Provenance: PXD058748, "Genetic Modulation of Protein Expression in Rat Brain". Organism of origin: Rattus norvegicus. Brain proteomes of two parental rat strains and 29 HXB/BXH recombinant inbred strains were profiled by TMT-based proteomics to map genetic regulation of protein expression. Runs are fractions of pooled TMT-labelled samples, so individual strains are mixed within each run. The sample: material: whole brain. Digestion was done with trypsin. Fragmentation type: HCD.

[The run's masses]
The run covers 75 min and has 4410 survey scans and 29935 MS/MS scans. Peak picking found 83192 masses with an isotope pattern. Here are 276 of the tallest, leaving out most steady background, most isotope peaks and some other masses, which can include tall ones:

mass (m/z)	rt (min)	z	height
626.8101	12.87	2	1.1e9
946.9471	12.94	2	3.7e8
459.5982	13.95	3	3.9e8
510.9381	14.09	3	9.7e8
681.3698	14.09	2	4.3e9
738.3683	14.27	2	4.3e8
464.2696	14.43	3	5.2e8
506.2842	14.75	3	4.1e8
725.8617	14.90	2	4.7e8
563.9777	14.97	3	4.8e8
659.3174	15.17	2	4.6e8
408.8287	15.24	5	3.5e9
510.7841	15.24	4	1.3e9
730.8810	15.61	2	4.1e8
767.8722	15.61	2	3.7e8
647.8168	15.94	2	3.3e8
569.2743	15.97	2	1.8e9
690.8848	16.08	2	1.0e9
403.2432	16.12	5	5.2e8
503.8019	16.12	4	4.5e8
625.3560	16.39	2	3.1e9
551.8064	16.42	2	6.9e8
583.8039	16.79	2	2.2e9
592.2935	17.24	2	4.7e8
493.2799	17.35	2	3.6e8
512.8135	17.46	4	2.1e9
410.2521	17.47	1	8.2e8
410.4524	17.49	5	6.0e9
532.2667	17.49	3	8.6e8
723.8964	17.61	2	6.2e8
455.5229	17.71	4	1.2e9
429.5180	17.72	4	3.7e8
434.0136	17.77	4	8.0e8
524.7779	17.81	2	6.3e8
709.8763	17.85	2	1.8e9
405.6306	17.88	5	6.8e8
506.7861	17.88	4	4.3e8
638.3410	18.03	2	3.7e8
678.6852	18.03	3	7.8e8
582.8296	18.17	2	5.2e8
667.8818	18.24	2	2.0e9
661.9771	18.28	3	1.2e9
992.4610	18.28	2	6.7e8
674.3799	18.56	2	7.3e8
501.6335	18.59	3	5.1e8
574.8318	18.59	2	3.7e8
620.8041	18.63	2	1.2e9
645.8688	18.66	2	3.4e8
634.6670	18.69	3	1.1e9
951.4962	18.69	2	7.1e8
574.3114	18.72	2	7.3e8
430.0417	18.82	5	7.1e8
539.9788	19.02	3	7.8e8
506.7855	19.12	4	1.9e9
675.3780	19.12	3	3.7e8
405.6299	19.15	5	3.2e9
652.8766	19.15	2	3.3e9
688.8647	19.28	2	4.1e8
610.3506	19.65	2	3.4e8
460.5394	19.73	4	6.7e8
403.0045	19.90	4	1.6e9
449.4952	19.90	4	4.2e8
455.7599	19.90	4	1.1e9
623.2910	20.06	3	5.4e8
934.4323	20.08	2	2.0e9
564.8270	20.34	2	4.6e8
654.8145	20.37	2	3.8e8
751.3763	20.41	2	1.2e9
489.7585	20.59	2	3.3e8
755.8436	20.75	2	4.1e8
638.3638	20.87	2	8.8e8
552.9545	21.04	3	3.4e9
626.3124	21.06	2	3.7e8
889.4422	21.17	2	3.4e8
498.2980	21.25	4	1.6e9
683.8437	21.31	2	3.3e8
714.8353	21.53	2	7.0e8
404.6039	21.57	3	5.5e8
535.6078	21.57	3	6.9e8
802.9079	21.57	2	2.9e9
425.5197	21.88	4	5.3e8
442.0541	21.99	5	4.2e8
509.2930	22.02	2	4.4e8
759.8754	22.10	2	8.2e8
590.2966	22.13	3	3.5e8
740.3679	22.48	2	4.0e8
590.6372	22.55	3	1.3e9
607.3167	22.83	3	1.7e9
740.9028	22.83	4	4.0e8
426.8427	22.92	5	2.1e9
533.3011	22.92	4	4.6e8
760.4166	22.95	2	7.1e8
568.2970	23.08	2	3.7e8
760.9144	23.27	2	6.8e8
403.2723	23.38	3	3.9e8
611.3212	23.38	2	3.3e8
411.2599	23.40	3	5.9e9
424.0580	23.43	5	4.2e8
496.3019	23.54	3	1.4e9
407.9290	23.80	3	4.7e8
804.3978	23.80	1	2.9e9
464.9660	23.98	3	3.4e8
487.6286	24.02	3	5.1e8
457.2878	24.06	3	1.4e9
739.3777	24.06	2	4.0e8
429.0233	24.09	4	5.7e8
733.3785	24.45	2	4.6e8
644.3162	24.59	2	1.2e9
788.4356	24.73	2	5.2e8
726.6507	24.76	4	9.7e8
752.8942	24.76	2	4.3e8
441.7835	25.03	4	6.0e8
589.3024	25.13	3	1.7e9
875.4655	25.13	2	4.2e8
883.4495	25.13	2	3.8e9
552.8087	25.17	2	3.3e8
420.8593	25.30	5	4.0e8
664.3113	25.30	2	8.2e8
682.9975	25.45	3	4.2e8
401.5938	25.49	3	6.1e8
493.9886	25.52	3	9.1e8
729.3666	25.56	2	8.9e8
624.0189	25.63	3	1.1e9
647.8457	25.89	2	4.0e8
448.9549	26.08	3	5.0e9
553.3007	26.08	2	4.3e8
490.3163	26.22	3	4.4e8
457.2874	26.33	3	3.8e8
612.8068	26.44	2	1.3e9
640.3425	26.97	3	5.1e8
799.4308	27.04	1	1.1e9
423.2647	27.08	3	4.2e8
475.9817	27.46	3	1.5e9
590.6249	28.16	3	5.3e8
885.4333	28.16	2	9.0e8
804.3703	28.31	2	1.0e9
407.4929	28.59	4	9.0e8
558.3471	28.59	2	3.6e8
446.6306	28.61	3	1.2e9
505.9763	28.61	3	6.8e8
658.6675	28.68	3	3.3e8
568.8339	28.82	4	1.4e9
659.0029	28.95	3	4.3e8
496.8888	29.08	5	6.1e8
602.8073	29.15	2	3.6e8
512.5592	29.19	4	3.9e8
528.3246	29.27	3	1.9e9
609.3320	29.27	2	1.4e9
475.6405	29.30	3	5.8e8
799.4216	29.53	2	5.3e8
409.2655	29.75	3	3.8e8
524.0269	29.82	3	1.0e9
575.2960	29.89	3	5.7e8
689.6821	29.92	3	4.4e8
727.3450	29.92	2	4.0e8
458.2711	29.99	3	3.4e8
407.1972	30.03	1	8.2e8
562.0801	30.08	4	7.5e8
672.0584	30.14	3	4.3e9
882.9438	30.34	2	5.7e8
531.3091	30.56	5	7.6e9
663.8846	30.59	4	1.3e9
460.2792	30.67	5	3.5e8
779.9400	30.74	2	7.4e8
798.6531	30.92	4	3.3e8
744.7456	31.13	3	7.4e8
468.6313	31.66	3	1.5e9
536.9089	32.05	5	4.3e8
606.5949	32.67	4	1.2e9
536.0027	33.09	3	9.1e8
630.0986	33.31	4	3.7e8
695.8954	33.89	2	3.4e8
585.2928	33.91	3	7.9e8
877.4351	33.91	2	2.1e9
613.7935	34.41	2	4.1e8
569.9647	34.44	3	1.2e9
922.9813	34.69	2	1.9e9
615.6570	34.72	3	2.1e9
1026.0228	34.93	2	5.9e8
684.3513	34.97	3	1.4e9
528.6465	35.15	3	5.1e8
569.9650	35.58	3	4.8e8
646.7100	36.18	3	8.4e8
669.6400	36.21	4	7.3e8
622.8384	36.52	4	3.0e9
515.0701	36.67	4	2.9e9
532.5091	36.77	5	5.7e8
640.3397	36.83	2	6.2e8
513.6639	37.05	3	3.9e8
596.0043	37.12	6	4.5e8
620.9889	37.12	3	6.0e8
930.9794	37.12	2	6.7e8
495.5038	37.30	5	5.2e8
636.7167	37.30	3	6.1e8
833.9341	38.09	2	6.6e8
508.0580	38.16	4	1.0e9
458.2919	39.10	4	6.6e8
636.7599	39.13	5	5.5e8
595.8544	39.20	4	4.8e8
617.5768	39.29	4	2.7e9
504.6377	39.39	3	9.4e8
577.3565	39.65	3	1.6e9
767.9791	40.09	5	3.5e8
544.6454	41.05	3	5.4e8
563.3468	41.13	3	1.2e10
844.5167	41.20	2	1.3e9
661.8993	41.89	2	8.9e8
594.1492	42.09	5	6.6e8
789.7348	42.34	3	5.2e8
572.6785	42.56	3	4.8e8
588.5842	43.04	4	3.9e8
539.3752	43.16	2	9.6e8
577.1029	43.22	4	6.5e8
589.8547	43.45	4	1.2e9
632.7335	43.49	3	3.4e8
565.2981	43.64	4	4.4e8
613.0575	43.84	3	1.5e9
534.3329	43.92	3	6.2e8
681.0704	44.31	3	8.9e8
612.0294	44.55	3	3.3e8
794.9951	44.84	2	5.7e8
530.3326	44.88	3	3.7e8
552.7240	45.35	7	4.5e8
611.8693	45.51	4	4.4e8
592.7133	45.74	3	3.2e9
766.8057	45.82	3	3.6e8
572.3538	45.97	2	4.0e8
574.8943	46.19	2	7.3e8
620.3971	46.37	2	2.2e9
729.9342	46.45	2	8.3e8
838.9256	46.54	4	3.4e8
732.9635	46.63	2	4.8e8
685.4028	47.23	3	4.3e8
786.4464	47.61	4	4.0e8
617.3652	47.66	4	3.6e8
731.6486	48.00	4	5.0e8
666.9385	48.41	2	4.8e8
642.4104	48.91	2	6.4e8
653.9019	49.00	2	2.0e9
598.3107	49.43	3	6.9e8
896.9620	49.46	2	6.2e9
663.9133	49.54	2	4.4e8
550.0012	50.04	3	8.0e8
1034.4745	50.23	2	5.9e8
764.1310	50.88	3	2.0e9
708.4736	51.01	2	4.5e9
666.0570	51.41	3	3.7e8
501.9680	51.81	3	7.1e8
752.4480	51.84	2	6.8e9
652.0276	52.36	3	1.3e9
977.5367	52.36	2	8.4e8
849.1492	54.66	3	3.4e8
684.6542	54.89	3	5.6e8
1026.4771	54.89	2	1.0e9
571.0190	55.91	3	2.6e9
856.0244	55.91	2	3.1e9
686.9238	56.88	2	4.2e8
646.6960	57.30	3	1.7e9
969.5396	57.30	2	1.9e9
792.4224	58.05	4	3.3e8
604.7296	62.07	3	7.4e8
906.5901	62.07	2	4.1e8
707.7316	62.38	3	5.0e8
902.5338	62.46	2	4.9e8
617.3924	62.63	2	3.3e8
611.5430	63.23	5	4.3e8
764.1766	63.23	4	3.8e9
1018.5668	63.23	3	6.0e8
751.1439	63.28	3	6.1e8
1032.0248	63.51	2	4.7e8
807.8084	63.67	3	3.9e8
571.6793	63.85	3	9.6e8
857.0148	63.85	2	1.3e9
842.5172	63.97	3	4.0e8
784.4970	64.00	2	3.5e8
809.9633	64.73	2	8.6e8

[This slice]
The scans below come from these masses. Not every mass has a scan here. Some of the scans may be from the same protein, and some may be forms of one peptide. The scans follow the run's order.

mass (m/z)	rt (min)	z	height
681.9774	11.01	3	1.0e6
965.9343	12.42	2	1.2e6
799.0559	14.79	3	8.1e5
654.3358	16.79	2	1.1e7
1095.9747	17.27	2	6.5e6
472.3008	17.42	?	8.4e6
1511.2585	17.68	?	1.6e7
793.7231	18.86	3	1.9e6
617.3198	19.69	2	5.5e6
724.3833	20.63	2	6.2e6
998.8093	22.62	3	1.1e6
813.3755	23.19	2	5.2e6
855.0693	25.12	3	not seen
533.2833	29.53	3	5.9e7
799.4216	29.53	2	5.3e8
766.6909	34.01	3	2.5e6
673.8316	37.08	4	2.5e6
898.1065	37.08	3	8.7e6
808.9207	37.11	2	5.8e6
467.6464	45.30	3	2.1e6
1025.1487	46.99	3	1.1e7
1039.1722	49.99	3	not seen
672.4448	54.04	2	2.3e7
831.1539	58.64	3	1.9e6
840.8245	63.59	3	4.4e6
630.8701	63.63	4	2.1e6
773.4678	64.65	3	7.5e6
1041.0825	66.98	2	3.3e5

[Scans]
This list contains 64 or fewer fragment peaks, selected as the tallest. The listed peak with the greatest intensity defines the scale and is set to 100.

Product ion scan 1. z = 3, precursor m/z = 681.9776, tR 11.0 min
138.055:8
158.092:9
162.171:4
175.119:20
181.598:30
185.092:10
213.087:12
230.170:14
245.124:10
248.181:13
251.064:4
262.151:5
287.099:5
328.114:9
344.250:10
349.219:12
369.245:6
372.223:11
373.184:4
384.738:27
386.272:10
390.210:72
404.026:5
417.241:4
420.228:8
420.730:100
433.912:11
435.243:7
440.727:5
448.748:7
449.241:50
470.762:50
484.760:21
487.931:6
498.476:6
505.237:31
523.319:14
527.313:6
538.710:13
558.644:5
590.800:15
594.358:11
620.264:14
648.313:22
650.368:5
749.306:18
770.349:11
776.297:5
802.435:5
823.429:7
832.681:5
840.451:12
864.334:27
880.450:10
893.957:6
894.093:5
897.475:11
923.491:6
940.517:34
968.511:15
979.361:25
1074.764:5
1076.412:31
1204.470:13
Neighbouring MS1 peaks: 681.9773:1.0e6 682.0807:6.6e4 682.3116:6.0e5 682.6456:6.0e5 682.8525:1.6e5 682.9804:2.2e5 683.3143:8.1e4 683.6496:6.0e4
Identified fragments:
mz,ion
175.12,y1 +R
262.15,y2 +S
390.21,y4 +GA
505.24,y5 +D
620.26,y6 +D
749.31,y7 +E
864.33,y8 +D
979.36,y9 +D
1076.41,y10 +P
538.71,y10^2
1204.47,y12 +GA
386.27,b1 +(tmt)-R
840.45,b6
420.73,b6^2
897.48,b7 +G
449.24,b7^2
968.51,b8 +A
484.76,b8^2
590.80,b10^2 +PD
648.31,b11^2 +D
770.35,b13^2 +ED
158.09,y1-17
245.12,y2-17
373.18,y4-17
523.32,b3-17
594.36,b4-17
823.43,b6-17
880.45,b7-17
440.73,b7-17^2
940.52,a8
185.09,PD-28 internal
213.09,PD internal
287.10,NDG internal
328.11,PDD internal
230.17,tag ion
Candidates, best first:
1) (tmt)-RPGANDGAPDDEDDGASR (secure)
From: Sodium/calcium exchanger 2 (Slc8a2, P48768)

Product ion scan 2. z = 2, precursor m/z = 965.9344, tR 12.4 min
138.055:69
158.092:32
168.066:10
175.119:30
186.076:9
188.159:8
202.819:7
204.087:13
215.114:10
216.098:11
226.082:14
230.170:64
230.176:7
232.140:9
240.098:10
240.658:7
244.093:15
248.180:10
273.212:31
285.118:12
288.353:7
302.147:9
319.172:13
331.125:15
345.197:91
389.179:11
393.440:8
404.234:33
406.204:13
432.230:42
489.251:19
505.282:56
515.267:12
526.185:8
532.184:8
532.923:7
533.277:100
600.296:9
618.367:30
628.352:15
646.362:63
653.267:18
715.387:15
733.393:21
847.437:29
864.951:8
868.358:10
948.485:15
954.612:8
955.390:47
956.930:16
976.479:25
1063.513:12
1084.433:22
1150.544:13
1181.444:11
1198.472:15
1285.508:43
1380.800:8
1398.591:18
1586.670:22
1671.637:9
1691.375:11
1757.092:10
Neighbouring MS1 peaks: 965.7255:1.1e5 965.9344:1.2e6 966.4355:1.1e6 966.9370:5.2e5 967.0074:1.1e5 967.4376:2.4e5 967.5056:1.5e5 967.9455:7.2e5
Identified fragments:
mz,ion
175.12,y1 +R
232.14,y2 +G
319.17,y3 +S
406.20,y4 +S
653.27,y6 +SC(cam)
868.36,y8 +SQ
955.39,y9 +S
1084.43,y10 +E
1198.47,y11 +N
1285.51,y12 +S
1398.59,y13 +I
1586.67,y15 +ST
345.20,b1 +(tmt)-D
432.23,b2 +S
533.28,b3 +T
646.36,b4 +I
733.39,b5 +S
847.44,b6 +N
976.48,b7 +E
1063.51,b8 +S
1150.54,b9 +S
158.09,y1-17
215.11,y2-17
302.15,y3-17
389.18,y4-17
1181.44,y11-17
515.27,b3-18
628.35,b4-18
715.39,b5-18
404.23,a2
505.28,a3
618.37,a4
948.49,a7
956.93,precursor-18^2
216.10,SQ internal
226.08,NE-18 internal
244.09,NE internal
331.13,SNE internal
230.17,tag ion
Candidates, best first:
1) (tmt)-DSTISNESSQSC(cam)SSGR (secure)
From: Small G protein signaling modulator 1 (Sgsm1, A0A8I6A6E1)

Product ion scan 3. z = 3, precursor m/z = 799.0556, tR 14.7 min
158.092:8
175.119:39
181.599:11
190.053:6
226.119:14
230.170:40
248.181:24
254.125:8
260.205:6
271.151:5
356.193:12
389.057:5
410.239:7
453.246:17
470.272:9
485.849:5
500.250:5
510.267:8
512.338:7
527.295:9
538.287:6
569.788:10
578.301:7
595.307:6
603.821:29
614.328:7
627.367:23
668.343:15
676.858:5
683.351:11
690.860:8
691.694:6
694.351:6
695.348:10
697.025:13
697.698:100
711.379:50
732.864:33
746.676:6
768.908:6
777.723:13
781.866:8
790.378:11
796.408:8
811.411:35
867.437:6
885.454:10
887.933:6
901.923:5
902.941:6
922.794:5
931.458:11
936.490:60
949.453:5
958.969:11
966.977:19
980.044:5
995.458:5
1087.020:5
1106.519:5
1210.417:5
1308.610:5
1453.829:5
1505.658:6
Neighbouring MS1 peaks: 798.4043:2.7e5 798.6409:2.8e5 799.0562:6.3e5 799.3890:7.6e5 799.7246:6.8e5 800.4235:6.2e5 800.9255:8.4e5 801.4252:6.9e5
Identified fragments:
mz,ion
175.12,y1 +R
470.27,y4 +PPT
527.30,y5 +G
614.33,y6 +S
711.38,y7 +P
356.19,y7^2
936.49,y9 +PQ
603.82,y11^2 +NR
668.34,y12^2 +E
732.86,y13^2 +E
790.38,y14^2 +D
697.70,y17^3 +PGK(tmt)
190.05,b1 +(ac)-M(ox)
158.09,y1-17
453.25,y4-17
510.27,y5-17
694.35,y7-17
538.29,y10-17^2
595.31,y11-17^2
781.87,y14-17^2
867.44,b6-64
777.72,precursor-64^3
512.34,PGK(tmt) internal
627.37,DPGK(tmt) internal
885.45,PGK(tmt)DEE internal
230.17,tag ion
Candidates, best first:
1) (ac)-M(ox)DPGK(tmt)DEENRPQPSGPPTR (secure)
From: ERCC excision repair 1, endonuclease non-catalytic subunit (Ercc1, A0ABK0LQQ1)

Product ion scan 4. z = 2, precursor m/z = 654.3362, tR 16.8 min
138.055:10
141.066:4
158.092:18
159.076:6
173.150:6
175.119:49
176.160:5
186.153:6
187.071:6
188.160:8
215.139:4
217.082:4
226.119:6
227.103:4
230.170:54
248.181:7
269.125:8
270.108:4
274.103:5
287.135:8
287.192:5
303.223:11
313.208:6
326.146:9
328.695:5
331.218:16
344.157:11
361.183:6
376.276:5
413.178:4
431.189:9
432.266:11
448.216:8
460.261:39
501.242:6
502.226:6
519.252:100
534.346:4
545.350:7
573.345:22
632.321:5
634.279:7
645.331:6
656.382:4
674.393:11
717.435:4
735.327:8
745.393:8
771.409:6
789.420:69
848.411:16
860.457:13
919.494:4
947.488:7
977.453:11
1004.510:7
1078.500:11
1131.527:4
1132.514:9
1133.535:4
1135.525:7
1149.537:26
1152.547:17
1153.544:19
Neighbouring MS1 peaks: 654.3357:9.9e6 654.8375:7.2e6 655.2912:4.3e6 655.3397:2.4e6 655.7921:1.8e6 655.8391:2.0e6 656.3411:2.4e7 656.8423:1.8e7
Identified fragments:
mz,ion
175.12,y1 +R
361.18,y3 +GE
448.22,y4 +S
519.25,y5 +A
634.28,y6 +D
735.33,y7 +T
848.41,y8 +L
977.45,y9 +E
331.22,b1 +(tmt)-T
460.26,b2 +E
573.35,b3 +L
674.39,b4 +T
789.42,b5 +D
860.46,b6 +A
947.49,b7 +S
1004.51,b8 +G
158.09,y1-17
287.14,y2-17
344.16,y3-17
431.19,y4-17
501.24,y5-18
502.23,y5-17
656.38,b4-18
771.41,b5-18
303.22,a1
432.27,a2
545.35,a3
919.49,a7
645.33,precursor-18^2
141.07,AS-18 internal
159.08,AS internal
187.07,DA internal
215.14,LT internal
217.08,TD internal
274.10,DAS internal
230.17,tag ion
Candidates, best first:
1) (tmt)-TELTDASGER (secure)
From: Disco-interacting protein 2 homolog A (Dip2a, F1LZ43)

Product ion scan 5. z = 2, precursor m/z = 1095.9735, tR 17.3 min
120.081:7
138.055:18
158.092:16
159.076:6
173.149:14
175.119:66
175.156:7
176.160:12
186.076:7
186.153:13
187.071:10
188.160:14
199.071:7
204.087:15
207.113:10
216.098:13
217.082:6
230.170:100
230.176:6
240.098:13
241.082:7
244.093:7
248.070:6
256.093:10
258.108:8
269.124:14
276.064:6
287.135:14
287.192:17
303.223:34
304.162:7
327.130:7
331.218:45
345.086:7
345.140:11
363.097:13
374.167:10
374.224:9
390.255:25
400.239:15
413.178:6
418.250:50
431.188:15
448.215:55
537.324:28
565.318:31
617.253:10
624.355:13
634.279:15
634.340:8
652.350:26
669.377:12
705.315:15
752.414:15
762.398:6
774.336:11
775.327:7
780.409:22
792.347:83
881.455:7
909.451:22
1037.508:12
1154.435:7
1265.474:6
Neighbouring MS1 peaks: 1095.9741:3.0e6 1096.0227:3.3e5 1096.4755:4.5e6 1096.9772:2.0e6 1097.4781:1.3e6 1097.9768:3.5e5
Identified fragments:
mz,ion
175.12,y1 +R
304.16,y2 +E
448.22,y4 +GS
634.28,y6 +GE
705.32,y7 +A
792.35,y8 +S
1154.44,y11 +SC(cam)D
331.22,b1 +(tmt)-T
418.25,b2 +S
565.32,b3 +F
652.35,b4 +S
780.41,b5 +Q
909.45,b6 +E
1037.51,b7 +Q
158.09,y1-17
287.14,y2-17
374.17,y3-17
431.19,y4-17
617.25,y6-17
774.34,y8-18
775.33,y8-17
1265.47,y12-17
400.24,b2-18
634.34,b4-18
762.40,b5-18
303.22,a1
390.26,a2
537.32,a3
624.36,a4
752.41,a5
881.46,a6
159.08,SA internal
187.07,GE internal
199.07,SE-18 internal
216.10,SQ internal
217.08,SE internal
240.10,QE-18 internal
244.09,GEG internal
248.07,SC(cam) internal
258.11,QE internal
276.06,C(cam)D internal
327.13,SQE-18 internal
345.09,SC(cam)D-18 internal
345.14,SQE internal
363.10,SC(cam)D internal
120.08,imm. F
230.17,tag ion
Candidates, best first:
1) (tmt)-TSFSQEQSC(cam)DSAGEGSER (secure)
From: Rho GTPase-activating protein 12 (Arhgap12, A0A8I6AN18)

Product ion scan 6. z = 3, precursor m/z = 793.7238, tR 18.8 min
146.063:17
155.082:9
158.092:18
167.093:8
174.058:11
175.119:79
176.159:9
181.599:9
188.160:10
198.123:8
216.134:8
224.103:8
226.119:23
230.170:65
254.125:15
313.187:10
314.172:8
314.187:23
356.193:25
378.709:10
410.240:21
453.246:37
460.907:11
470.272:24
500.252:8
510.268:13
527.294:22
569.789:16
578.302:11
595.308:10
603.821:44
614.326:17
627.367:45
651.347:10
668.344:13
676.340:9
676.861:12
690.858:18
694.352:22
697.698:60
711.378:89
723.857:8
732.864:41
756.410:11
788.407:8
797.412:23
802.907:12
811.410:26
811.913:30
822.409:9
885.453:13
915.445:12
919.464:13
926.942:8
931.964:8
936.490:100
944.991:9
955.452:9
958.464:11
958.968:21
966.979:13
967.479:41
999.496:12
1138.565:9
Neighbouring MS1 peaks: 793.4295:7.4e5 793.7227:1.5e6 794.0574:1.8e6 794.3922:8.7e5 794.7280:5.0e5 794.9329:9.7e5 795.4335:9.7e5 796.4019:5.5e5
Against scan 3, this peptide measures about 16.00 Da lighter. Recurring here: that scan's y6, y7, y7^2, y9, y11^2, y12^2, y13^2 and y17^3. Moved by the same mass: scan 3's b1 to 174.06.
Identified fragments:
mz,ion
175.12,y1 +R
470.27,y4 +PPT
527.29,y5 +G
614.33,y6 +S
711.38,y7 +P
356.19,y7^2
936.49,y9 +PQ
603.82,y11^2 +NR
668.34,y12^2 +E
732.86,y13^2 +E
697.70,y17^3
174.06,b1 +(ac)-M
915.45,b6
926.94,b14^2
955.45,b15^2 +G
158.09,y1-17
453.25,y4-17
510.27,y5-17
694.35,y7-17
822.41,y8-17
919.46,y9-17
595.31,y11-17^2
723.86,y13-18^2
146.06,a1
155.08,PG internal
198.12,PQ-28 internal
226.12,PQ internal
627.37,DPGK(tmt) internal
756.41,PGK(tmt)DE internal
885.45,PGK(tmt)DEE internal
230.17,tag ion
Candidates, best first:
1) (ac)-MDPGK(tmt)DEENRPQPSGPPTR (secure)
From: ERCC excision repair 1, endonuclease non-catalytic subunit (Ercc1, A0ABK0LQQ1)

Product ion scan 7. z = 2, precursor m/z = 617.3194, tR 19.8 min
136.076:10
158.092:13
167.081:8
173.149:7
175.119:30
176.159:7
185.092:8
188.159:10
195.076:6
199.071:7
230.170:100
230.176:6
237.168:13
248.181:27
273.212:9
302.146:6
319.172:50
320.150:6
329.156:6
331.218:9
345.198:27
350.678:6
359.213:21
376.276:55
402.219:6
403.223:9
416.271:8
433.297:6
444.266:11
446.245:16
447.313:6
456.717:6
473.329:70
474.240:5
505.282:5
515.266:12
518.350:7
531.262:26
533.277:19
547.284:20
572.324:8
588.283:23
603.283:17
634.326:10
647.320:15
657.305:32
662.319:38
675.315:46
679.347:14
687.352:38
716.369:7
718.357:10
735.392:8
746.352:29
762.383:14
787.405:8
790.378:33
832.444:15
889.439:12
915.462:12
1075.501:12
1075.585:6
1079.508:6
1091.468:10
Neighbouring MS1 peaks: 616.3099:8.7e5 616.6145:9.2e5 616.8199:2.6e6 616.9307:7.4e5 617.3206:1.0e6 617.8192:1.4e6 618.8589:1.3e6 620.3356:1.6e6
Identified fragments:
mz,ion
175.12,y1 +R
319.17,y3 +SG
547.28,y5 +LD
889.44,y8 +VQD
345.20,b1 +(tmt)-D
444.27,b2 +V
572.32,b3 +Q
687.35,b4 +D
915.46,b6 +LD
158.09,y1-17
302.15,y3-17
416.27,a2
230.17,tag ion
Candidates, best first:
1) (tmt)-DVQDLDSGR (secure)
From: RUN and FYVE domain-containing protein 1 (Rufy1, F1LR42)

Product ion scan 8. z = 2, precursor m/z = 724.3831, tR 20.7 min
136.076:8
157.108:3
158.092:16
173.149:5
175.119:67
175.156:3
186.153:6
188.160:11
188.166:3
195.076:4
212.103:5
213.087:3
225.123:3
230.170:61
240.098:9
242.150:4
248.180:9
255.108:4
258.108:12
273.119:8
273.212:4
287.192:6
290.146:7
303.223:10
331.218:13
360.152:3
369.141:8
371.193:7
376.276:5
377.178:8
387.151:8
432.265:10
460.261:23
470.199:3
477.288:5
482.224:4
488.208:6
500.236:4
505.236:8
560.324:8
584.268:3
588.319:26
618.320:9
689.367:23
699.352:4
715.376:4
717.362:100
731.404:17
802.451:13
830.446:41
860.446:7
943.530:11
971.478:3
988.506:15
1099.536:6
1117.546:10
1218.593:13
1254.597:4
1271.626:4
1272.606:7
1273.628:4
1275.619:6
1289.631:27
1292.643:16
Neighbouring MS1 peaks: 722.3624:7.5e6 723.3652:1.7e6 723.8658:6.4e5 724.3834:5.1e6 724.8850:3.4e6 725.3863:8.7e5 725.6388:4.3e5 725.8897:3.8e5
Identified fragments:
mz,ion
175.12,y1 +R
290.15,y2 +D
377.18,y3 +S
505.24,y4 +Q
618.32,y5 +I
731.40,y6 +I
860.45,y7 +E
988.51,y8 +Q
1117.55,y9 +E
331.22,b1 +(tmt)-T
460.26,b2 +E
588.32,b3 +Q
717.36,b4 +E
830.45,b5 +I
943.53,b6 +I
157.11,y1-18
158.09,y1-17
273.12,y2-17
360.15,y3-17
488.21,y4-17
971.48,y8-17
1099.54,y9-18
699.35,b4-18
303.22,a1
432.27,a2
560.32,a3
689.37,a4
802.45,a5
715.38,precursor-18^2
240.10,EQ-18 internal
242.15,IQ internal
258.11,EQ internal
369.14,EQE-18 internal
371.19,QEI internal
387.15,EQE internal
500.24,EQEI internal
230.17,tag ion
Candidates, best first:
1) (tmt)-TEQEIIQSDR (secure)
From: Tuftelin-interacting protein 11 (Tfip11, Q5U2Y6)

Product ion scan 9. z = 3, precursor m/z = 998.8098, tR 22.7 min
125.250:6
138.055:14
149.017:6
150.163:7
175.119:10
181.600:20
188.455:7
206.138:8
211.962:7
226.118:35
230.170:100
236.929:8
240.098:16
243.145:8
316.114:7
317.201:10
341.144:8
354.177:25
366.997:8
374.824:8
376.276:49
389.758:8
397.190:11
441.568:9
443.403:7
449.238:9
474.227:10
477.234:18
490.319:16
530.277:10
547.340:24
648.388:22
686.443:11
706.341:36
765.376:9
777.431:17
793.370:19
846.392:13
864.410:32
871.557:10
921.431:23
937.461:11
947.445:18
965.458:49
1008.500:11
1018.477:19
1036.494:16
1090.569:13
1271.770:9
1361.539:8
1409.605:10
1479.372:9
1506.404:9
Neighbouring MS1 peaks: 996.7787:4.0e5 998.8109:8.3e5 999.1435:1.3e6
Identified fragments:
mz,ion
376.28,y1 +K(tmt)
490.32,y2 +N
547.34,y3 +G
648.39,y4 +T
777.43,y5 +E
1090.57,y8 +ANQ
317.20,b1 +(tmt)-S
477.23,b2 +C(cam)
706.34,b4 +TQ
793.37,b5 +S
864.41,b6 +A
965.46,b7 +T
1036.49,b8 +A
846.39,b6-18
947.45,b7-18
1018.48,b8-18
449.24,a2
765.38,a5
937.46,a7
1008.50,a8
226.12,PQ internal
316.11,EAD internal
354.18,PQQ internal
230.17,tag ion
Candidates, best first:
1) (tmt)-SC(cam)TQSATAPQQEADAEANQETGNK(tmt) (secure)
From: Zinc finger, MYND-type containing 8 (Zmynd8, A0A8I5XZV4)

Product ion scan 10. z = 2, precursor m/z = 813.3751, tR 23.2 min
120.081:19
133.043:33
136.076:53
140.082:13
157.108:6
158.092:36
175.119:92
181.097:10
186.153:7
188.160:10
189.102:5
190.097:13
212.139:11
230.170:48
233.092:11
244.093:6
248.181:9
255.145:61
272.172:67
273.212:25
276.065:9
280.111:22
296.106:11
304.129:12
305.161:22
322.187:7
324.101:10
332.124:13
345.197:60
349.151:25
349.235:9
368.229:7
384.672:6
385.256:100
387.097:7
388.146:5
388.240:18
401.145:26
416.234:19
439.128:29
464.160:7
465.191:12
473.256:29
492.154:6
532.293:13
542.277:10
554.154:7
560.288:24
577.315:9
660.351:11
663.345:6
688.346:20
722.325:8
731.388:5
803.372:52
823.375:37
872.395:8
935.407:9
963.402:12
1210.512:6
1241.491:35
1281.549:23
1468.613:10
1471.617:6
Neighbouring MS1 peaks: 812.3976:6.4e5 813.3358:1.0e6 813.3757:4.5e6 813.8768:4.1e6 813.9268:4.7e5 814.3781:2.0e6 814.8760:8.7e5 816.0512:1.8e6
Identified fragments:
mz,ion
175.12,y1 +R
272.17,y2 +P
385.26,y3 +I
663.35,y5 +YD
823.38,y6 +C(cam)
1210.51,y10
1281.55,y11 +A
345.20,b1 +(tmt)-D
416.23,b2 +A
473.26,b3 +G
560.29,b4 +S
688.35,b5 +Q
803.37,b6 +D
963.40,b7 +C(cam)
1241.49,b9 +YD
157.11,y1-18
158.09,y1-17
255.15,y2-17
368.23,y3-17
542.28,b4-18
388.24,a2
532.29,a4
660.35,a5
935.41,a7
244.09,QD internal
276.07,DC(cam) internal
296.11,C(cam)Y-28 internal
324.10,C(cam)Y internal
388.15,GSQD internal
439.13,DC(cam)Y internal
554.15,DC(cam)YD internal
133.04,imm. C(cam)
136.08,imm. Y
230.17,tag ion
Candidates, best first:
1) (tmt)-DAGSQDC(cam)YDIPR (secure)
From: GRB2-associated binding protein 1 (Gab1, A0ABK0M2Z7)

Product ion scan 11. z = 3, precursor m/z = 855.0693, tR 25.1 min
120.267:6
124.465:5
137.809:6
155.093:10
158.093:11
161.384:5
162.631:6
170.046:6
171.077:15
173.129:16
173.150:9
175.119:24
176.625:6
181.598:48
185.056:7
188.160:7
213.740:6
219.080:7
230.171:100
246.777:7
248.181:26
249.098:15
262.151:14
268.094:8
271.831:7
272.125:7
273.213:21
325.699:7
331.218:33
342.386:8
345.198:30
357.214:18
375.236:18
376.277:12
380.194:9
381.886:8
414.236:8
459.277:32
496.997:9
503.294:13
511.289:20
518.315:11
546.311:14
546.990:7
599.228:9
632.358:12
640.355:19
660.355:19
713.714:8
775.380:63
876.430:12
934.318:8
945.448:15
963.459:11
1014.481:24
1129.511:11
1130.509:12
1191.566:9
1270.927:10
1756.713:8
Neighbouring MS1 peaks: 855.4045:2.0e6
Identified fragments:
mz,ion
175.12,y1 +R
262.15,y2 +S
375.24,y3 +L
503.29,y4 +Q
640.36,y5 +H
1014.48,y8 +MNE
1129.51,y9 +D
331.22,b1 +(tmt)-T
459.28,b2 +Q
546.31,b3 +S
660.36,b4 +N
775.38,b5 +D
876.43,b6 +T
963.46,b7 +S
1191.57,b9 +LD
158.09,y1-17
945.45,b7-18
518.32,a3
632.36,a4
272.13,GVD internal
230.17,tag ion
1130.51,y9 13C
Candidates, best first:
1) (tmt)-TQSNDTSLDSGVDMNEHQLSR (secure)
From: Family with sequence similarity 171, member B (Fam171b, D3ZTG3)

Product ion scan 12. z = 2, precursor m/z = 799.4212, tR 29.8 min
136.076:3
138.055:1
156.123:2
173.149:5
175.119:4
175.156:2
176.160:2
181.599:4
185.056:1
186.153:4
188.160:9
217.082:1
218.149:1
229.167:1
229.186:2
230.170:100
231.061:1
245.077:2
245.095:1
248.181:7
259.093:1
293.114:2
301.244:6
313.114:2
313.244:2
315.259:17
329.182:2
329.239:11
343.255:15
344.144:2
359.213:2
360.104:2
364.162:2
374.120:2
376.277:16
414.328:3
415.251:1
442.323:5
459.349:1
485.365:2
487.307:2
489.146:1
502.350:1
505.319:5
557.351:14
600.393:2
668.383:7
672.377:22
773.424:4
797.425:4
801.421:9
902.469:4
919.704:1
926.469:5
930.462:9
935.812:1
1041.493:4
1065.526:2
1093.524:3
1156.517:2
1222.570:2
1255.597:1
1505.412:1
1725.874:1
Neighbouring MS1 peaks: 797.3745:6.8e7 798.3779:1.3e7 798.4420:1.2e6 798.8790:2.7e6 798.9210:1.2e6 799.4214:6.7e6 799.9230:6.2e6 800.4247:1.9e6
Identified fragments:
mz,ion
376.28,y1 +K(tmt)
505.32,y2 +E
668.38,y3 +Y
797.43,y4 +E
926.47,y5 +E
1041.49,y6 +D
1156.52,y7 +D
1255.60,y8 +V
343.26,b1 +(tmt)-I
442.32,b2 +V
557.35,b3 +D
672.38,b4 +D
801.42,b5 +E
930.46,b6 +E
1093.52,b7 +Y
1222.57,b8 +E
487.31,y2-18
315.26,a1
414.33,a2
773.42,a5
902.47,a6
1065.53,a7
217.08,DE-28 internal
231.06,DD internal
245.08,DE internal
259.09,EE internal
293.11,EY internal
360.10,DDE internal
374.12,DEE internal
489.15,DDEE internal
136.08,imm. Y
230.17,tag ion
Candidates, best first:
1) (tmt)-IVDDEEYEK(tmt) (probable)
From: Sodium/calcium exchanger 2 (Slc8a2, P48768)

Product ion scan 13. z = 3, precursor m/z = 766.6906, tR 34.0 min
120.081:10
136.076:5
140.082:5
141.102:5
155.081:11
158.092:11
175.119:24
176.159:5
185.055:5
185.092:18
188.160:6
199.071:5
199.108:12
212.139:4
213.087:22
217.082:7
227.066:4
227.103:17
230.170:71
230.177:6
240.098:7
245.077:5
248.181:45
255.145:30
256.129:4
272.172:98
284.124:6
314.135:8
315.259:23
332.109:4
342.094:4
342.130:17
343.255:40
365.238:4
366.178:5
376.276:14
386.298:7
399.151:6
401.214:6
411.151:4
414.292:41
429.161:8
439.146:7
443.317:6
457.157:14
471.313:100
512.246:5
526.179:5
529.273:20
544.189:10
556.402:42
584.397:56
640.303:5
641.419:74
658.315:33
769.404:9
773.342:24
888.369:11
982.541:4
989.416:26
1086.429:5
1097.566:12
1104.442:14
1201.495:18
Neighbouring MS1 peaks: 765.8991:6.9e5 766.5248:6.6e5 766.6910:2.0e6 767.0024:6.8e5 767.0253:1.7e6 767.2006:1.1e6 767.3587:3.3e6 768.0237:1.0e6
Identified fragments:
mz,ion
175.12,y1 +R
272.17,y2 +P
401.21,y3 +E
529.27,y4 +Q
658.32,y5 +E
773.34,y6 +D
888.37,y7 +D
989.42,y8 +T
1104.44,y9 +D
1201.50,y10 +P
343.26,b1 +(tmt)-L
414.29,b2 +A
471.31,b3 +G
584.40,b4 +L
641.42,b5 +G
982.54,b8 +PED
1097.57,b9 +D
158.09,y1-17
255.15,y2-17
512.25,y4-17
640.30,y5-18
1086.43,y9-18
315.26,a1
386.30,a2
443.32,a3
556.40,a4
155.08,GP internal
185.09,DP-28 internal
199.07,DT-18 internal
199.11,PE-28 internal
213.09,DP internal
217.08,DT internal
227.07,ED-18 internal
227.10,PE internal
245.08,ED internal
284.12,GPE internal
314.14,PDT internal
332.11,DTD internal
342.13,PED internal
399.15,GPED internal
429.16,DPDT internal
457.16,PEDD internal
544.19,PDTDD internal
230.17,tag ion
Candidates, best first:
1) (tmt)-LAGLGPEDDPDTDDEQEPR (secure)
From: Dehydrogenase/reductase 13 (Dhrs13, A0ABK0LED0)

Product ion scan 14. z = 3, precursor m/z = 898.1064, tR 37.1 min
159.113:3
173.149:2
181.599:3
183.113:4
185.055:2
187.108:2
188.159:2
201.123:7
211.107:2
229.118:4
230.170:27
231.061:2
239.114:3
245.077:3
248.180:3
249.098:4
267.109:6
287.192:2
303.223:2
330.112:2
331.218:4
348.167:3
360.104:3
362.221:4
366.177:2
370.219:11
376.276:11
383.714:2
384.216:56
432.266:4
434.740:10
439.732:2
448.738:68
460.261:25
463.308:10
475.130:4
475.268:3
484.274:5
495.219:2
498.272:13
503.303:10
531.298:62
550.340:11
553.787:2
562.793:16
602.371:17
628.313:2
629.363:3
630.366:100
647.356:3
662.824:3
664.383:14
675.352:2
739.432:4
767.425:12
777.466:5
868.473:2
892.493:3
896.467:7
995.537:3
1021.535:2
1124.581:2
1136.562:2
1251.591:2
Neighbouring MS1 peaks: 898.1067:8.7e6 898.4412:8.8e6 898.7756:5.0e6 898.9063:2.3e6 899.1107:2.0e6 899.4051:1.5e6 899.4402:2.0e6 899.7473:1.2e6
Identified fragments:
mz,ion
376.28,y1 +K(tmt)
463.31,y2 +S
550.34,y3 +S
664.38,y4 +N
777.47,y5 +I
892.49,y6 +D
1021.54,y7 +E
1136.56,y8 +D
1251.59,y9 +D
331.22,b1 +(tmt)-T
460.26,b2 +E
531.30,b3 +A
630.37,b4 +V
767.43,b5 +H
384.22,b5^2
896.47,b6 +E
448.74,b6^2
995.54,b7 +V
498.27,b7^2
1124.58,b8 +E
562.79,b8^2
628.31,b9^2 +M
647.36,y4-17
439.73,b6-18^2
553.79,b8-18^2
662.82,b10-18^2
303.22,a1
432.27,a2
503.30,a3
602.37,a4
739.43,a5
868.47,a6
159.11,SV-28 internal
187.11,SV internal
201.12,EV-28 internal
211.11,EV-18 internal
229.12,EV internal
231.06,DD internal
239.11,HE-28 internal
245.08,DE internal
249.10,HE-18 internal
267.11,HE internal
348.17,VHE-18 internal
360.10,DDE internal
366.18,VHE internal
475.13,DDED internal
495.22,HEVE internal
230.17,tag ion
Candidates, best first:
1) (tmt)-TEAVHEVEMSVDDEDINSSK(tmt) (secure)
From: Anillin, actin binding protein (Anln, A0A8I6AE50)

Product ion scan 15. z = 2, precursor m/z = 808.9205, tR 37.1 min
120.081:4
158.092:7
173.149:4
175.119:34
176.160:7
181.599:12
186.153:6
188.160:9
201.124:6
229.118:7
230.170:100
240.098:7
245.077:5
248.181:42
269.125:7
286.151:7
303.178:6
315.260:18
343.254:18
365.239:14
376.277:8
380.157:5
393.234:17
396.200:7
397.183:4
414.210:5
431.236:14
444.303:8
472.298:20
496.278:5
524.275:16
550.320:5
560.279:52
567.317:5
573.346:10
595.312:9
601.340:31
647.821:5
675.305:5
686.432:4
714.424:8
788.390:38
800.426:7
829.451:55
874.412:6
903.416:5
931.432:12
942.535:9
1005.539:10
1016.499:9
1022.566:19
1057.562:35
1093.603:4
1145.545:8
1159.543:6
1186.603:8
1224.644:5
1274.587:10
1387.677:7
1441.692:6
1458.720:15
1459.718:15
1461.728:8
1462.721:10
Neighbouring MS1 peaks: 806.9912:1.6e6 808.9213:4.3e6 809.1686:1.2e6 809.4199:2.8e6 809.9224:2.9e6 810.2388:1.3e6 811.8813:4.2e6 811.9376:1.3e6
Identified fragments:
mz,ion
175.12,y1 +R
303.18,y2 +Q
431.24,y3 +Q
560.28,y4 +E
675.31,y5 +D
788.39,y6 +L
903.42,y7 +D
1016.50,y8 +L
1145.55,y9 +E
1274.59,y10 +E
343.25,b1 +(tmt)-L
472.30,b2 +E
601.34,b3 +E
714.42,b4 +L
829.45,b5 +D
942.54,b6 +L
1057.56,b7 +D
1186.60,b8 +E
158.09,y1-17
286.15,y2-17
414.21,y3-17
315.26,a1
444.30,a2
573.35,a3
686.43,a4
201.12,LD-28 internal
229.12,LD internal
245.08,DE internal
230.17,tag ion
Candidates, best first:
1) (tmt)-LEELDLDEQQR (secure)
From: Dual specificity mitogen-activated protein kinase kinase 2 (Map2k2, P36506)

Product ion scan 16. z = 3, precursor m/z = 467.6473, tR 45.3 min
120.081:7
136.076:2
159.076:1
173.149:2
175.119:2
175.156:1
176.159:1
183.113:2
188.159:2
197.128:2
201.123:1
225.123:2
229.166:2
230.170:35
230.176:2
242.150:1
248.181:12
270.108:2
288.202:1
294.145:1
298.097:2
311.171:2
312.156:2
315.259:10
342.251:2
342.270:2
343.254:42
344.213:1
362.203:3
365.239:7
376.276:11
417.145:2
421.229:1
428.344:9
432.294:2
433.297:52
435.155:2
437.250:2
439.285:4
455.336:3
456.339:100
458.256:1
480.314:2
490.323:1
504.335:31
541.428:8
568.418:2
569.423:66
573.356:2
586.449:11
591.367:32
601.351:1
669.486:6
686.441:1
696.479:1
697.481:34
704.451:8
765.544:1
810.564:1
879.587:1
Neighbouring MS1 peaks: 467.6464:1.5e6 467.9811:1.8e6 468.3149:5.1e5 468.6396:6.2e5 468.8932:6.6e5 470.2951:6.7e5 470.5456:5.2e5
Identified fragments:
mz,ion
376.28,y1 +K(tmt)
433.30,y2 +G
504.34,y3 +A
591.37,y4 +S
704.45,y5 +L
343.25,b1 +(tmt)-L
456.34,b2 +L
569.42,b3 +I
697.48,b4 +Q
810.56,b5 +L
573.36,y4-18
686.44,y5-18
344.21,y5-17^2
879.59,b6-18
315.26,a1
428.34,a2
541.43,a3
669.49,a4
159.08,SA internal
183.11,LS-18 internal
201.12,LS internal
242.15,IQ internal
230.17,tag ion
Candidates, best first:
1) (tmt)-LLIQLSAGK(tmt) (secure)
From: Trafficking protein particle complex subunit 6B (Trappc6b, D3ZES2)

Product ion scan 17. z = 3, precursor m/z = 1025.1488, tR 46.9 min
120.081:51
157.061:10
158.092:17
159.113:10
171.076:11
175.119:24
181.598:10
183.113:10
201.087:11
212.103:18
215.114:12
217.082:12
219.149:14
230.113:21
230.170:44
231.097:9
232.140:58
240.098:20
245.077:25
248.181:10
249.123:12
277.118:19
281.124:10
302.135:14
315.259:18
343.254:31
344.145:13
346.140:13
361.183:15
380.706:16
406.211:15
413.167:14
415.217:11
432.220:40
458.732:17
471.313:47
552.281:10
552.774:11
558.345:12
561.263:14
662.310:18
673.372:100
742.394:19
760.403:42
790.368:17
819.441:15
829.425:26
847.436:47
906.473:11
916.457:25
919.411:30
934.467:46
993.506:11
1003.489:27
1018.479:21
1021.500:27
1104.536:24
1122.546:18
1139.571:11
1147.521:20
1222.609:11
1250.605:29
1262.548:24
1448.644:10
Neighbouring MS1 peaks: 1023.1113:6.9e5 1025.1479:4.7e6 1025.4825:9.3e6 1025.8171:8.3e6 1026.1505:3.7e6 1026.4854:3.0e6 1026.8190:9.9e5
Identified fragments:
mz,ion
175.12,y1 +R
232.14,y2 +G
361.18,y3 +E
432.22,y4 +A
561.26,y5 +E
662.31,y6 +T
790.37,y7 +Q
919.41,y8 +E
1018.48,y9 +V
1147.52,y10 +E
1262.55,y11 +D
1448.64,y13 +SV
343.25,b1 +(tmt)-L
471.31,b2 +Q
558.35,b3 +S
673.37,b4 +D
760.40,b5 +S
847.44,b6 +S
934.47,b7 +S
1021.50,b8 +S
1122.55,b9 +T
1250.61,b10 +Q
158.09,y1-17
215.11,y2-17
742.39,b5-18
829.43,b6-18
916.46,b7-18
1003.49,b8-18
1104.54,b9-18
315.26,a1
819.44,a6
906.47,a7
993.51,a8
1222.61,a10
201.09,EA internal
212.10,TQ-18 internal
217.08,ES internal
230.11,TQ internal
231.10,TE internal
245.08,DE internal
249.12,FE-28 internal
277.12,FE internal
302.14,SVD internal
344.15,VDE internal
120.08,imm. F
230.17,tag ion
Candidates, best first:
1) (tmt)-LQSDSSSSTQVFESVDEVEQTEAEGR (secure)
From: Small G protein signaling modulator 1 (Sgsm1, A0A8I6A6E1)

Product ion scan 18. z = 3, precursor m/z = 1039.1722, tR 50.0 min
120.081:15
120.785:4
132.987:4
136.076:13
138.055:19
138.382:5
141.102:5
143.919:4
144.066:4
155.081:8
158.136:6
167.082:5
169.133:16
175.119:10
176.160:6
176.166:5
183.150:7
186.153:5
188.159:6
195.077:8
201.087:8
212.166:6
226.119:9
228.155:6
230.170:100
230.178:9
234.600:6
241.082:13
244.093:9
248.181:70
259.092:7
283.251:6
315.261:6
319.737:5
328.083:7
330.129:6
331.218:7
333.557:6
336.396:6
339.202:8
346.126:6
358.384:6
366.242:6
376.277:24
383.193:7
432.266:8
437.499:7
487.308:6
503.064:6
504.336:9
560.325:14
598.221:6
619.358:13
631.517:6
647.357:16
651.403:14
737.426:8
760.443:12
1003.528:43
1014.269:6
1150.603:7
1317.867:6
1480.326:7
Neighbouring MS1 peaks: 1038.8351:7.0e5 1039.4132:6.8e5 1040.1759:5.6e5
Identified fragments:
mz,ion
376.28,y1 +K(tmt)
504.34,y2 +Q
651.40,y3 +F
331.22,b1 +(tmt)-T
432.27,b2 +T
560.33,b3 +Q
647.36,b4 +S
760.44,b5 +L
1003.53,b7 +QD
1150.60,b8 +F
487.31,y2-17
619.36,a4
330.13,EEA internal
346.13,SEE internal
383.19,PVAD internal
120.08,imm. F
230.17,tag ion
Candidates, best first:
1) (tmt)-TTQSLQDFPVADSEEEAEEEFQK(tmt) (probable)
From: Tuftelin-interacting protein 11 (Tfip11, Q5U2Y6)

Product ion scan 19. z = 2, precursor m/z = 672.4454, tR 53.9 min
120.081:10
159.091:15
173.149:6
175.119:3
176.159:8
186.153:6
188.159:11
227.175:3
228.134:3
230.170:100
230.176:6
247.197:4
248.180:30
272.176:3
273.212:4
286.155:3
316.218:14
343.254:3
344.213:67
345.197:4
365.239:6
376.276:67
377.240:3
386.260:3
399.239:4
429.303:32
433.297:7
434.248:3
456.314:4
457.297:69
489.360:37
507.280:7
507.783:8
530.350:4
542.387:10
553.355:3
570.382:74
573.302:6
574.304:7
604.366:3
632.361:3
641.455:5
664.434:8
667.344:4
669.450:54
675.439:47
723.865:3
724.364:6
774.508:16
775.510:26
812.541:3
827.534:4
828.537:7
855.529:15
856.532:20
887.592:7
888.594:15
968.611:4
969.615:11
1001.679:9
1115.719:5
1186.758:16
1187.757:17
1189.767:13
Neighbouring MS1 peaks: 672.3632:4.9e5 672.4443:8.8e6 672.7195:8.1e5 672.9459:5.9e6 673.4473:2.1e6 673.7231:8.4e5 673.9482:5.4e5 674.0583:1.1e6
Identified fragments:
mz,ion
376.28,y1 +K(tmt)
489.36,y2 +I
675.44,y3 +W
774.51,y4 +V
887.59,y5 +L
344.21,b1 +(tmt)-N
457.30,b2 +L
570.38,b3 +L
669.45,b4 +V
855.53,b5 +W
968.61,b6 +I
553.36,b3-17
316.22,a1
429.30,a2
542.39,a3
641.46,a4
827.53,a5
227.18,LL internal
286.16,VW internal
399.24,LVW internal
159.09,imm. W
230.17,tag ion
Candidates, best first:
1) (tmt)-NLLVWIK(tmt) (secure)
From: Ubiquitin-related modifier 1 (Urm1, A0ABK0M1J9)

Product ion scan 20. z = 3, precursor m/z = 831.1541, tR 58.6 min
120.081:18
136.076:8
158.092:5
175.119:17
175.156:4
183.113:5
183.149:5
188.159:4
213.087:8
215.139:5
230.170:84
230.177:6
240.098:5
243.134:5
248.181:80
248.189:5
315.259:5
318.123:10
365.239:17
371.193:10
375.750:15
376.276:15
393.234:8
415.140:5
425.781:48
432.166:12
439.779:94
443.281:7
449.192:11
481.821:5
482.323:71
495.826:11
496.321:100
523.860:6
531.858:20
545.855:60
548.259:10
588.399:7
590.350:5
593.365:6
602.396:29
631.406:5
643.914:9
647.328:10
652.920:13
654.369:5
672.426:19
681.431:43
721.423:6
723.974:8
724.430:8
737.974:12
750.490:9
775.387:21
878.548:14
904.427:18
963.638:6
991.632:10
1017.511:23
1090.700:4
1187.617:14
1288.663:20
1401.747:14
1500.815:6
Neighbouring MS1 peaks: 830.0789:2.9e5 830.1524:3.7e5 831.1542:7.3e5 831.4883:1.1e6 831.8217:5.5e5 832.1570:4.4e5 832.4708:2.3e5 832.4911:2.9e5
Identified fragments:
mz,ion
175.12,y1 +R
449.19,y3 +NC(cam)
548.26,y4 +V
647.33,y5 +V
775.39,y6 +Q
904.43,y7 +E
1017.51,y8 +L
1187.62,y10 +GI
1288.66,y11 +T
1401.75,y12 +L
1500.82,y13 +V
393.23,b1 +(tmt)-Y
750.49,b2 +K(tmt)
375.75,b2^2
878.55,b3 +Q
439.78,b3^2
991.63,b4 +I
496.32,b4^2
1090.70,b5 +V
545.86,b5^2
602.40,b6^2 +L
652.92,b7^2 +T
681.43,b8^2 +G
737.97,b9^2 +I
158.09,y1-17
318.12,y2-17
432.17,y3-17
643.91,b7-18^2
672.43,b8-18^2
365.24,a1
963.64,a4
215.14,LT internal
243.13,LE internal
371.19,LEQ internal
136.08,imm. Y
230.17,tag ion
Candidates, best first:
1) (tmt)-YK(tmt)QIVLTGILEQVVNC(cam)R (secure)
From: Vacuolar protein sorting-associated protein 35 (Vps35, A0A8I6AI89)

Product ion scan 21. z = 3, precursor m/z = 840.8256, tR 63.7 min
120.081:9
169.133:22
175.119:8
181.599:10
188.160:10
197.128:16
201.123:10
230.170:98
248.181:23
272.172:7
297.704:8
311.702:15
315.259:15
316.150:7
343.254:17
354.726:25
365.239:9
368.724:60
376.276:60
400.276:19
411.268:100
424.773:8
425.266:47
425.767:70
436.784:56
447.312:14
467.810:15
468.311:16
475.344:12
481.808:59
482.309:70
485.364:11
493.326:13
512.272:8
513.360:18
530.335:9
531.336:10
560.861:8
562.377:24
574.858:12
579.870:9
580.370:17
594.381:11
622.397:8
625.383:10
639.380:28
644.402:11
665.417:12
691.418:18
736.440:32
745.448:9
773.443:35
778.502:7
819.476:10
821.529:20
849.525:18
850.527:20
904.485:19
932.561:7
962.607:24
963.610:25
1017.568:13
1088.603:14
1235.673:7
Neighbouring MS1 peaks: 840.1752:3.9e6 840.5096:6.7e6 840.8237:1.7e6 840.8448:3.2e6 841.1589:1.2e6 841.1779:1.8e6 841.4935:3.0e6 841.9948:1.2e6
Identified fragments:
mz,ion
175.12,y1 +R
272.17,y2 +P
436.78,b4^2
493.33,b5^2 +L
574.86,b6^2 +Y
639.38,b7^2 +E
230.17,tag ion
Candidates, best first:
1) (tmt)-K(tmt)VADLYELVQYAGNIIPR (probable)
From: Vacuolar protein sorting-associated protein 35 (Vps35, A0A8I6AI89)
Probably mixed in: (tmt)-LGLMEMIAFAK(tmt) [z=2] - y1 376.28, b2 400.28, y2 447.31, b3 513.36, y3 594.38, b4 644.40, y4 665.42, b5 773.44, y5 778.50, b6 904.49, b7 1017.57, b8 1088.60, b9 1235.67

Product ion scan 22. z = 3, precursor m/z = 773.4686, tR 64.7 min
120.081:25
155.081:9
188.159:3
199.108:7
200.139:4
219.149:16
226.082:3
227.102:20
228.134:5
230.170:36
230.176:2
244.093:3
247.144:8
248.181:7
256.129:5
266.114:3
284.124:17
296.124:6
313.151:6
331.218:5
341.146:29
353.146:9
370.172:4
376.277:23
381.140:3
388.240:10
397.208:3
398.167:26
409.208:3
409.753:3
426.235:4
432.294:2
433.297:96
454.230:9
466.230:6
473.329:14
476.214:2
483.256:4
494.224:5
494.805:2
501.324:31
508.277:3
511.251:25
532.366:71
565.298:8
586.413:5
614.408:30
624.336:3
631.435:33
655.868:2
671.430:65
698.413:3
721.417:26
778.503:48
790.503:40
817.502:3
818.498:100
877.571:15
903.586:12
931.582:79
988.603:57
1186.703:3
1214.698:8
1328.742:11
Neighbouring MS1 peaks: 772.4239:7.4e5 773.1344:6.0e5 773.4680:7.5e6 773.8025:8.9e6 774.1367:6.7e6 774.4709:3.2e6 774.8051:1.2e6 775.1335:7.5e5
Identified fragments:
mz,ion
376.28,y1 +K(tmt)
433.30,y2 +G
532.37,y3 +V
631.44,y4 +V
778.50,y5 +F
877.57,y6 +V
331.22,b1 +(tmt)-T
388.24,b2 +G
501.32,b3 +L
614.41,b4 +L
671.43,b5 +G
818.50,b6 +F
931.58,b7 +I
988.60,b8 +G
1214.70,b10 +PE
1328.74,b11 +N
473.33,a3
586.41,a4
790.50,a6
903.59,a7
1186.70,a10
155.08,GP internal
199.11,PE-28 internal
200.14,NL-28 internal
219.15,VF-28 internal
226.08,EN-18 internal
227.10,PE internal
228.13,NL internal
244.09,EN internal
247.14,VF internal
266.11,GPE-18 internal
284.12,GPE internal
341.15,PEN internal
397.21,IGPE internal
398.17,GPEN internal
454.23,PENL internal
120.08,imm. F
230.17,tag ion
Candidates, best first:
1) (tmt)-TGLLGFIGPENLVFVVGK(tmt) (secure)
From: Disco-interacting protein 2 homolog A (Dip2a, F1LZ43)

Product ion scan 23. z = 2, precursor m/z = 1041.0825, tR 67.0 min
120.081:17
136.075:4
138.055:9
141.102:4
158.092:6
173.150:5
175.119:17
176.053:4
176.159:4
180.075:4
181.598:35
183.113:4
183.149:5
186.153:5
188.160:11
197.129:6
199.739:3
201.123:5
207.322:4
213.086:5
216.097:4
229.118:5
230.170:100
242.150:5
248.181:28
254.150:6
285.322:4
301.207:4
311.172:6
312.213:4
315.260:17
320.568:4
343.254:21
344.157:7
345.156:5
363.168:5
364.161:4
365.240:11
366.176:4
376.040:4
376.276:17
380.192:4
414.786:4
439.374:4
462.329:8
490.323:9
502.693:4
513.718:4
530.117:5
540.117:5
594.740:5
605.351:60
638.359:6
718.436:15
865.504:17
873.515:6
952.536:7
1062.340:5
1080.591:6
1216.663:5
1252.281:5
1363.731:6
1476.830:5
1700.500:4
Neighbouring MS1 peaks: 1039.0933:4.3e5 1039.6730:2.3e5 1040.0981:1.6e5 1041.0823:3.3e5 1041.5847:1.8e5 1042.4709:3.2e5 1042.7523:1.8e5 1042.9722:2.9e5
Identified fragments:
mz,ion
175.12,y1 +R
873.52,y8
1216.66,y11 +SQQ
1363.73,y12 +F
1476.83,y13 +I
343.25,b1 +(tmt)-L
490.32,b2 +F
605.35,b3 +D
718.44,b4 +I
865.50,b5 +F
952.54,b6 +S
1080.59,b7 +Q
158.09,y1-17
315.26,a1
462.33,a2
344.16,SQQ internal
345.16,FSQ-18 internal
363.17,FSQ internal
120.08,imm. F
230.17,tag ion
Candidates, best first:
1) (tmt)-LFDIFSQQVATVIQSR (secure)
From: Vacuolar protein sorting-associated protein 35 (Vps35, A0A8I6AI89)

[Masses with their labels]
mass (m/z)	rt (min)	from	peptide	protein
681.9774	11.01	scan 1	(tmt)-RPGANDGAPDDEDDGASR	Slc8a2
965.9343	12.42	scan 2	(tmt)-DSTISNESSQSC(cam)SSGR	Sgsm1
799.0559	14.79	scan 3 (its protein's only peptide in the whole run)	(ac)-M(ox)DPGK(tmt)DEENRPQPSGPPTR	Ercc1 (rests on one peptide)
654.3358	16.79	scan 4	(tmt)-TELTDASGER	Dip2a
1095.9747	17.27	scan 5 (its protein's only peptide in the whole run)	(tmt)-TSFSQEQSC(cam)DSAGEGSER	Arhgap12 (rests on one peptide)
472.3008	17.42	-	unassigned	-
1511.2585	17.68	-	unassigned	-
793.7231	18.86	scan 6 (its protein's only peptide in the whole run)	(ac)-MDPGK(tmt)DEENRPQPSGPPTR	Ercc1 (rests on one peptide)
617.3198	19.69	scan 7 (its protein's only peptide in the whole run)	(tmt)-DVQDLDSGR	Rufy1 (rests on one peptide)
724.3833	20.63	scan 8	(tmt)-TEQEIIQSDR	Tfip11
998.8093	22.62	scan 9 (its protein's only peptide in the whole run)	(tmt)-SC(cam)TQSATAPQQEADAEANQETGNK(tmt)	Zmynd8 (rests on one peptide)
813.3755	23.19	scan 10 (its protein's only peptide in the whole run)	(tmt)-DAGSQDC(cam)YDIPR	Gab1 (rests on one peptide)
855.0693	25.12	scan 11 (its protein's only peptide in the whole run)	(tmt)-TQSNDTSLDSGVDMNEHQLSR	Fam171b (rests on one peptide)
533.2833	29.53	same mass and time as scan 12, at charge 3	(tmt)-IVDDEEYEK(tmt)	Slc8a2
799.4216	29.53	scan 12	(tmt)-IVDDEEYEK(tmt)	Slc8a2
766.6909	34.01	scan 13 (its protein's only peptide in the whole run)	(tmt)-LAGLGPEDDPDTDDEQEPR	Dhrs13 (rests on one peptide)
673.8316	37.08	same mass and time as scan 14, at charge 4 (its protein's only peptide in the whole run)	(tmt)-TEAVHEVEMSVDDEDINSSK(tmt)	Anln (rests on one peptide)
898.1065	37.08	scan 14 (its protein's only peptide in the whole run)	(tmt)-TEAVHEVEMSVDDEDINSSK(tmt)	Anln (rests on one peptide)
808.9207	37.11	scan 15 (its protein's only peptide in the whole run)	(tmt)-LEELDLDEQQR	Map2k2 (rests on one peptide)
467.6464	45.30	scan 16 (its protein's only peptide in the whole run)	(tmt)-LLIQLSAGK(tmt)	Trappc6b (rests on one peptide)
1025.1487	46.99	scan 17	(tmt)-LQSDSSSSTQVFESVDEVEQTEAEGR	Sgsm1
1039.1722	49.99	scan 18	(tmt)-TTQSLQDFPVADSEEEAEEEFQK(tmt)	Tfip11
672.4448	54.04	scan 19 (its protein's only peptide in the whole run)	(tmt)-NLLVWIK(tmt)	Urm1 (rests on one peptide)
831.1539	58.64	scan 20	(tmt)-YK(tmt)QIVLTGILEQVVNC(cam)R	Vps35
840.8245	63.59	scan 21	(tmt)-K(tmt)VADLYELVQYAGNIIPR	Vps35
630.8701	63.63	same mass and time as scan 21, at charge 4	(tmt)-K(tmt)VADLYELVQYAGNIIPR	Vps35
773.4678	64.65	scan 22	(tmt)-TGLLGFIGPENLVFVVGK(tmt)	Dip2a
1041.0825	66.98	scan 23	(tmt)-LFDIFSQQVATVIQSR	Vps35

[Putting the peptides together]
- Scans 1 and 12: 2 peptides of Sodium/calcium exchanger 2 (Slc8a2, P48768). These scans cover residues 378-395 and 595-603 of its 921 residues.
- Scans 2 and 17: 2 peptides of Small G protein signaling modulator 1 (Sgsm1, A0A8I6A6E1). These scans cover residues 700-715 and 720-745 of its 1148 residues.
- Scans 4 and 22: 2 peptides of Disco-interacting protein 2 homolog A (Dip2a, F1LZ43). These scans cover residues 780-797 and 1439-1448 of its 1571 residues.
- Scans 8 and 18: 2 peptides of Tuftelin-interacting protein 11 (Tfip11, Q5U2Y6). These scans cover residues 198-220 and 331-340 of its 837 residues.
- Scans 20, 21 and 23: 3 peptides of Vacuolar protein sorting-associated protein 35 (Vps35, A0A8I6AI89). These scans cover residues 90-107, 238-254 and 324-339 of its 796 residues.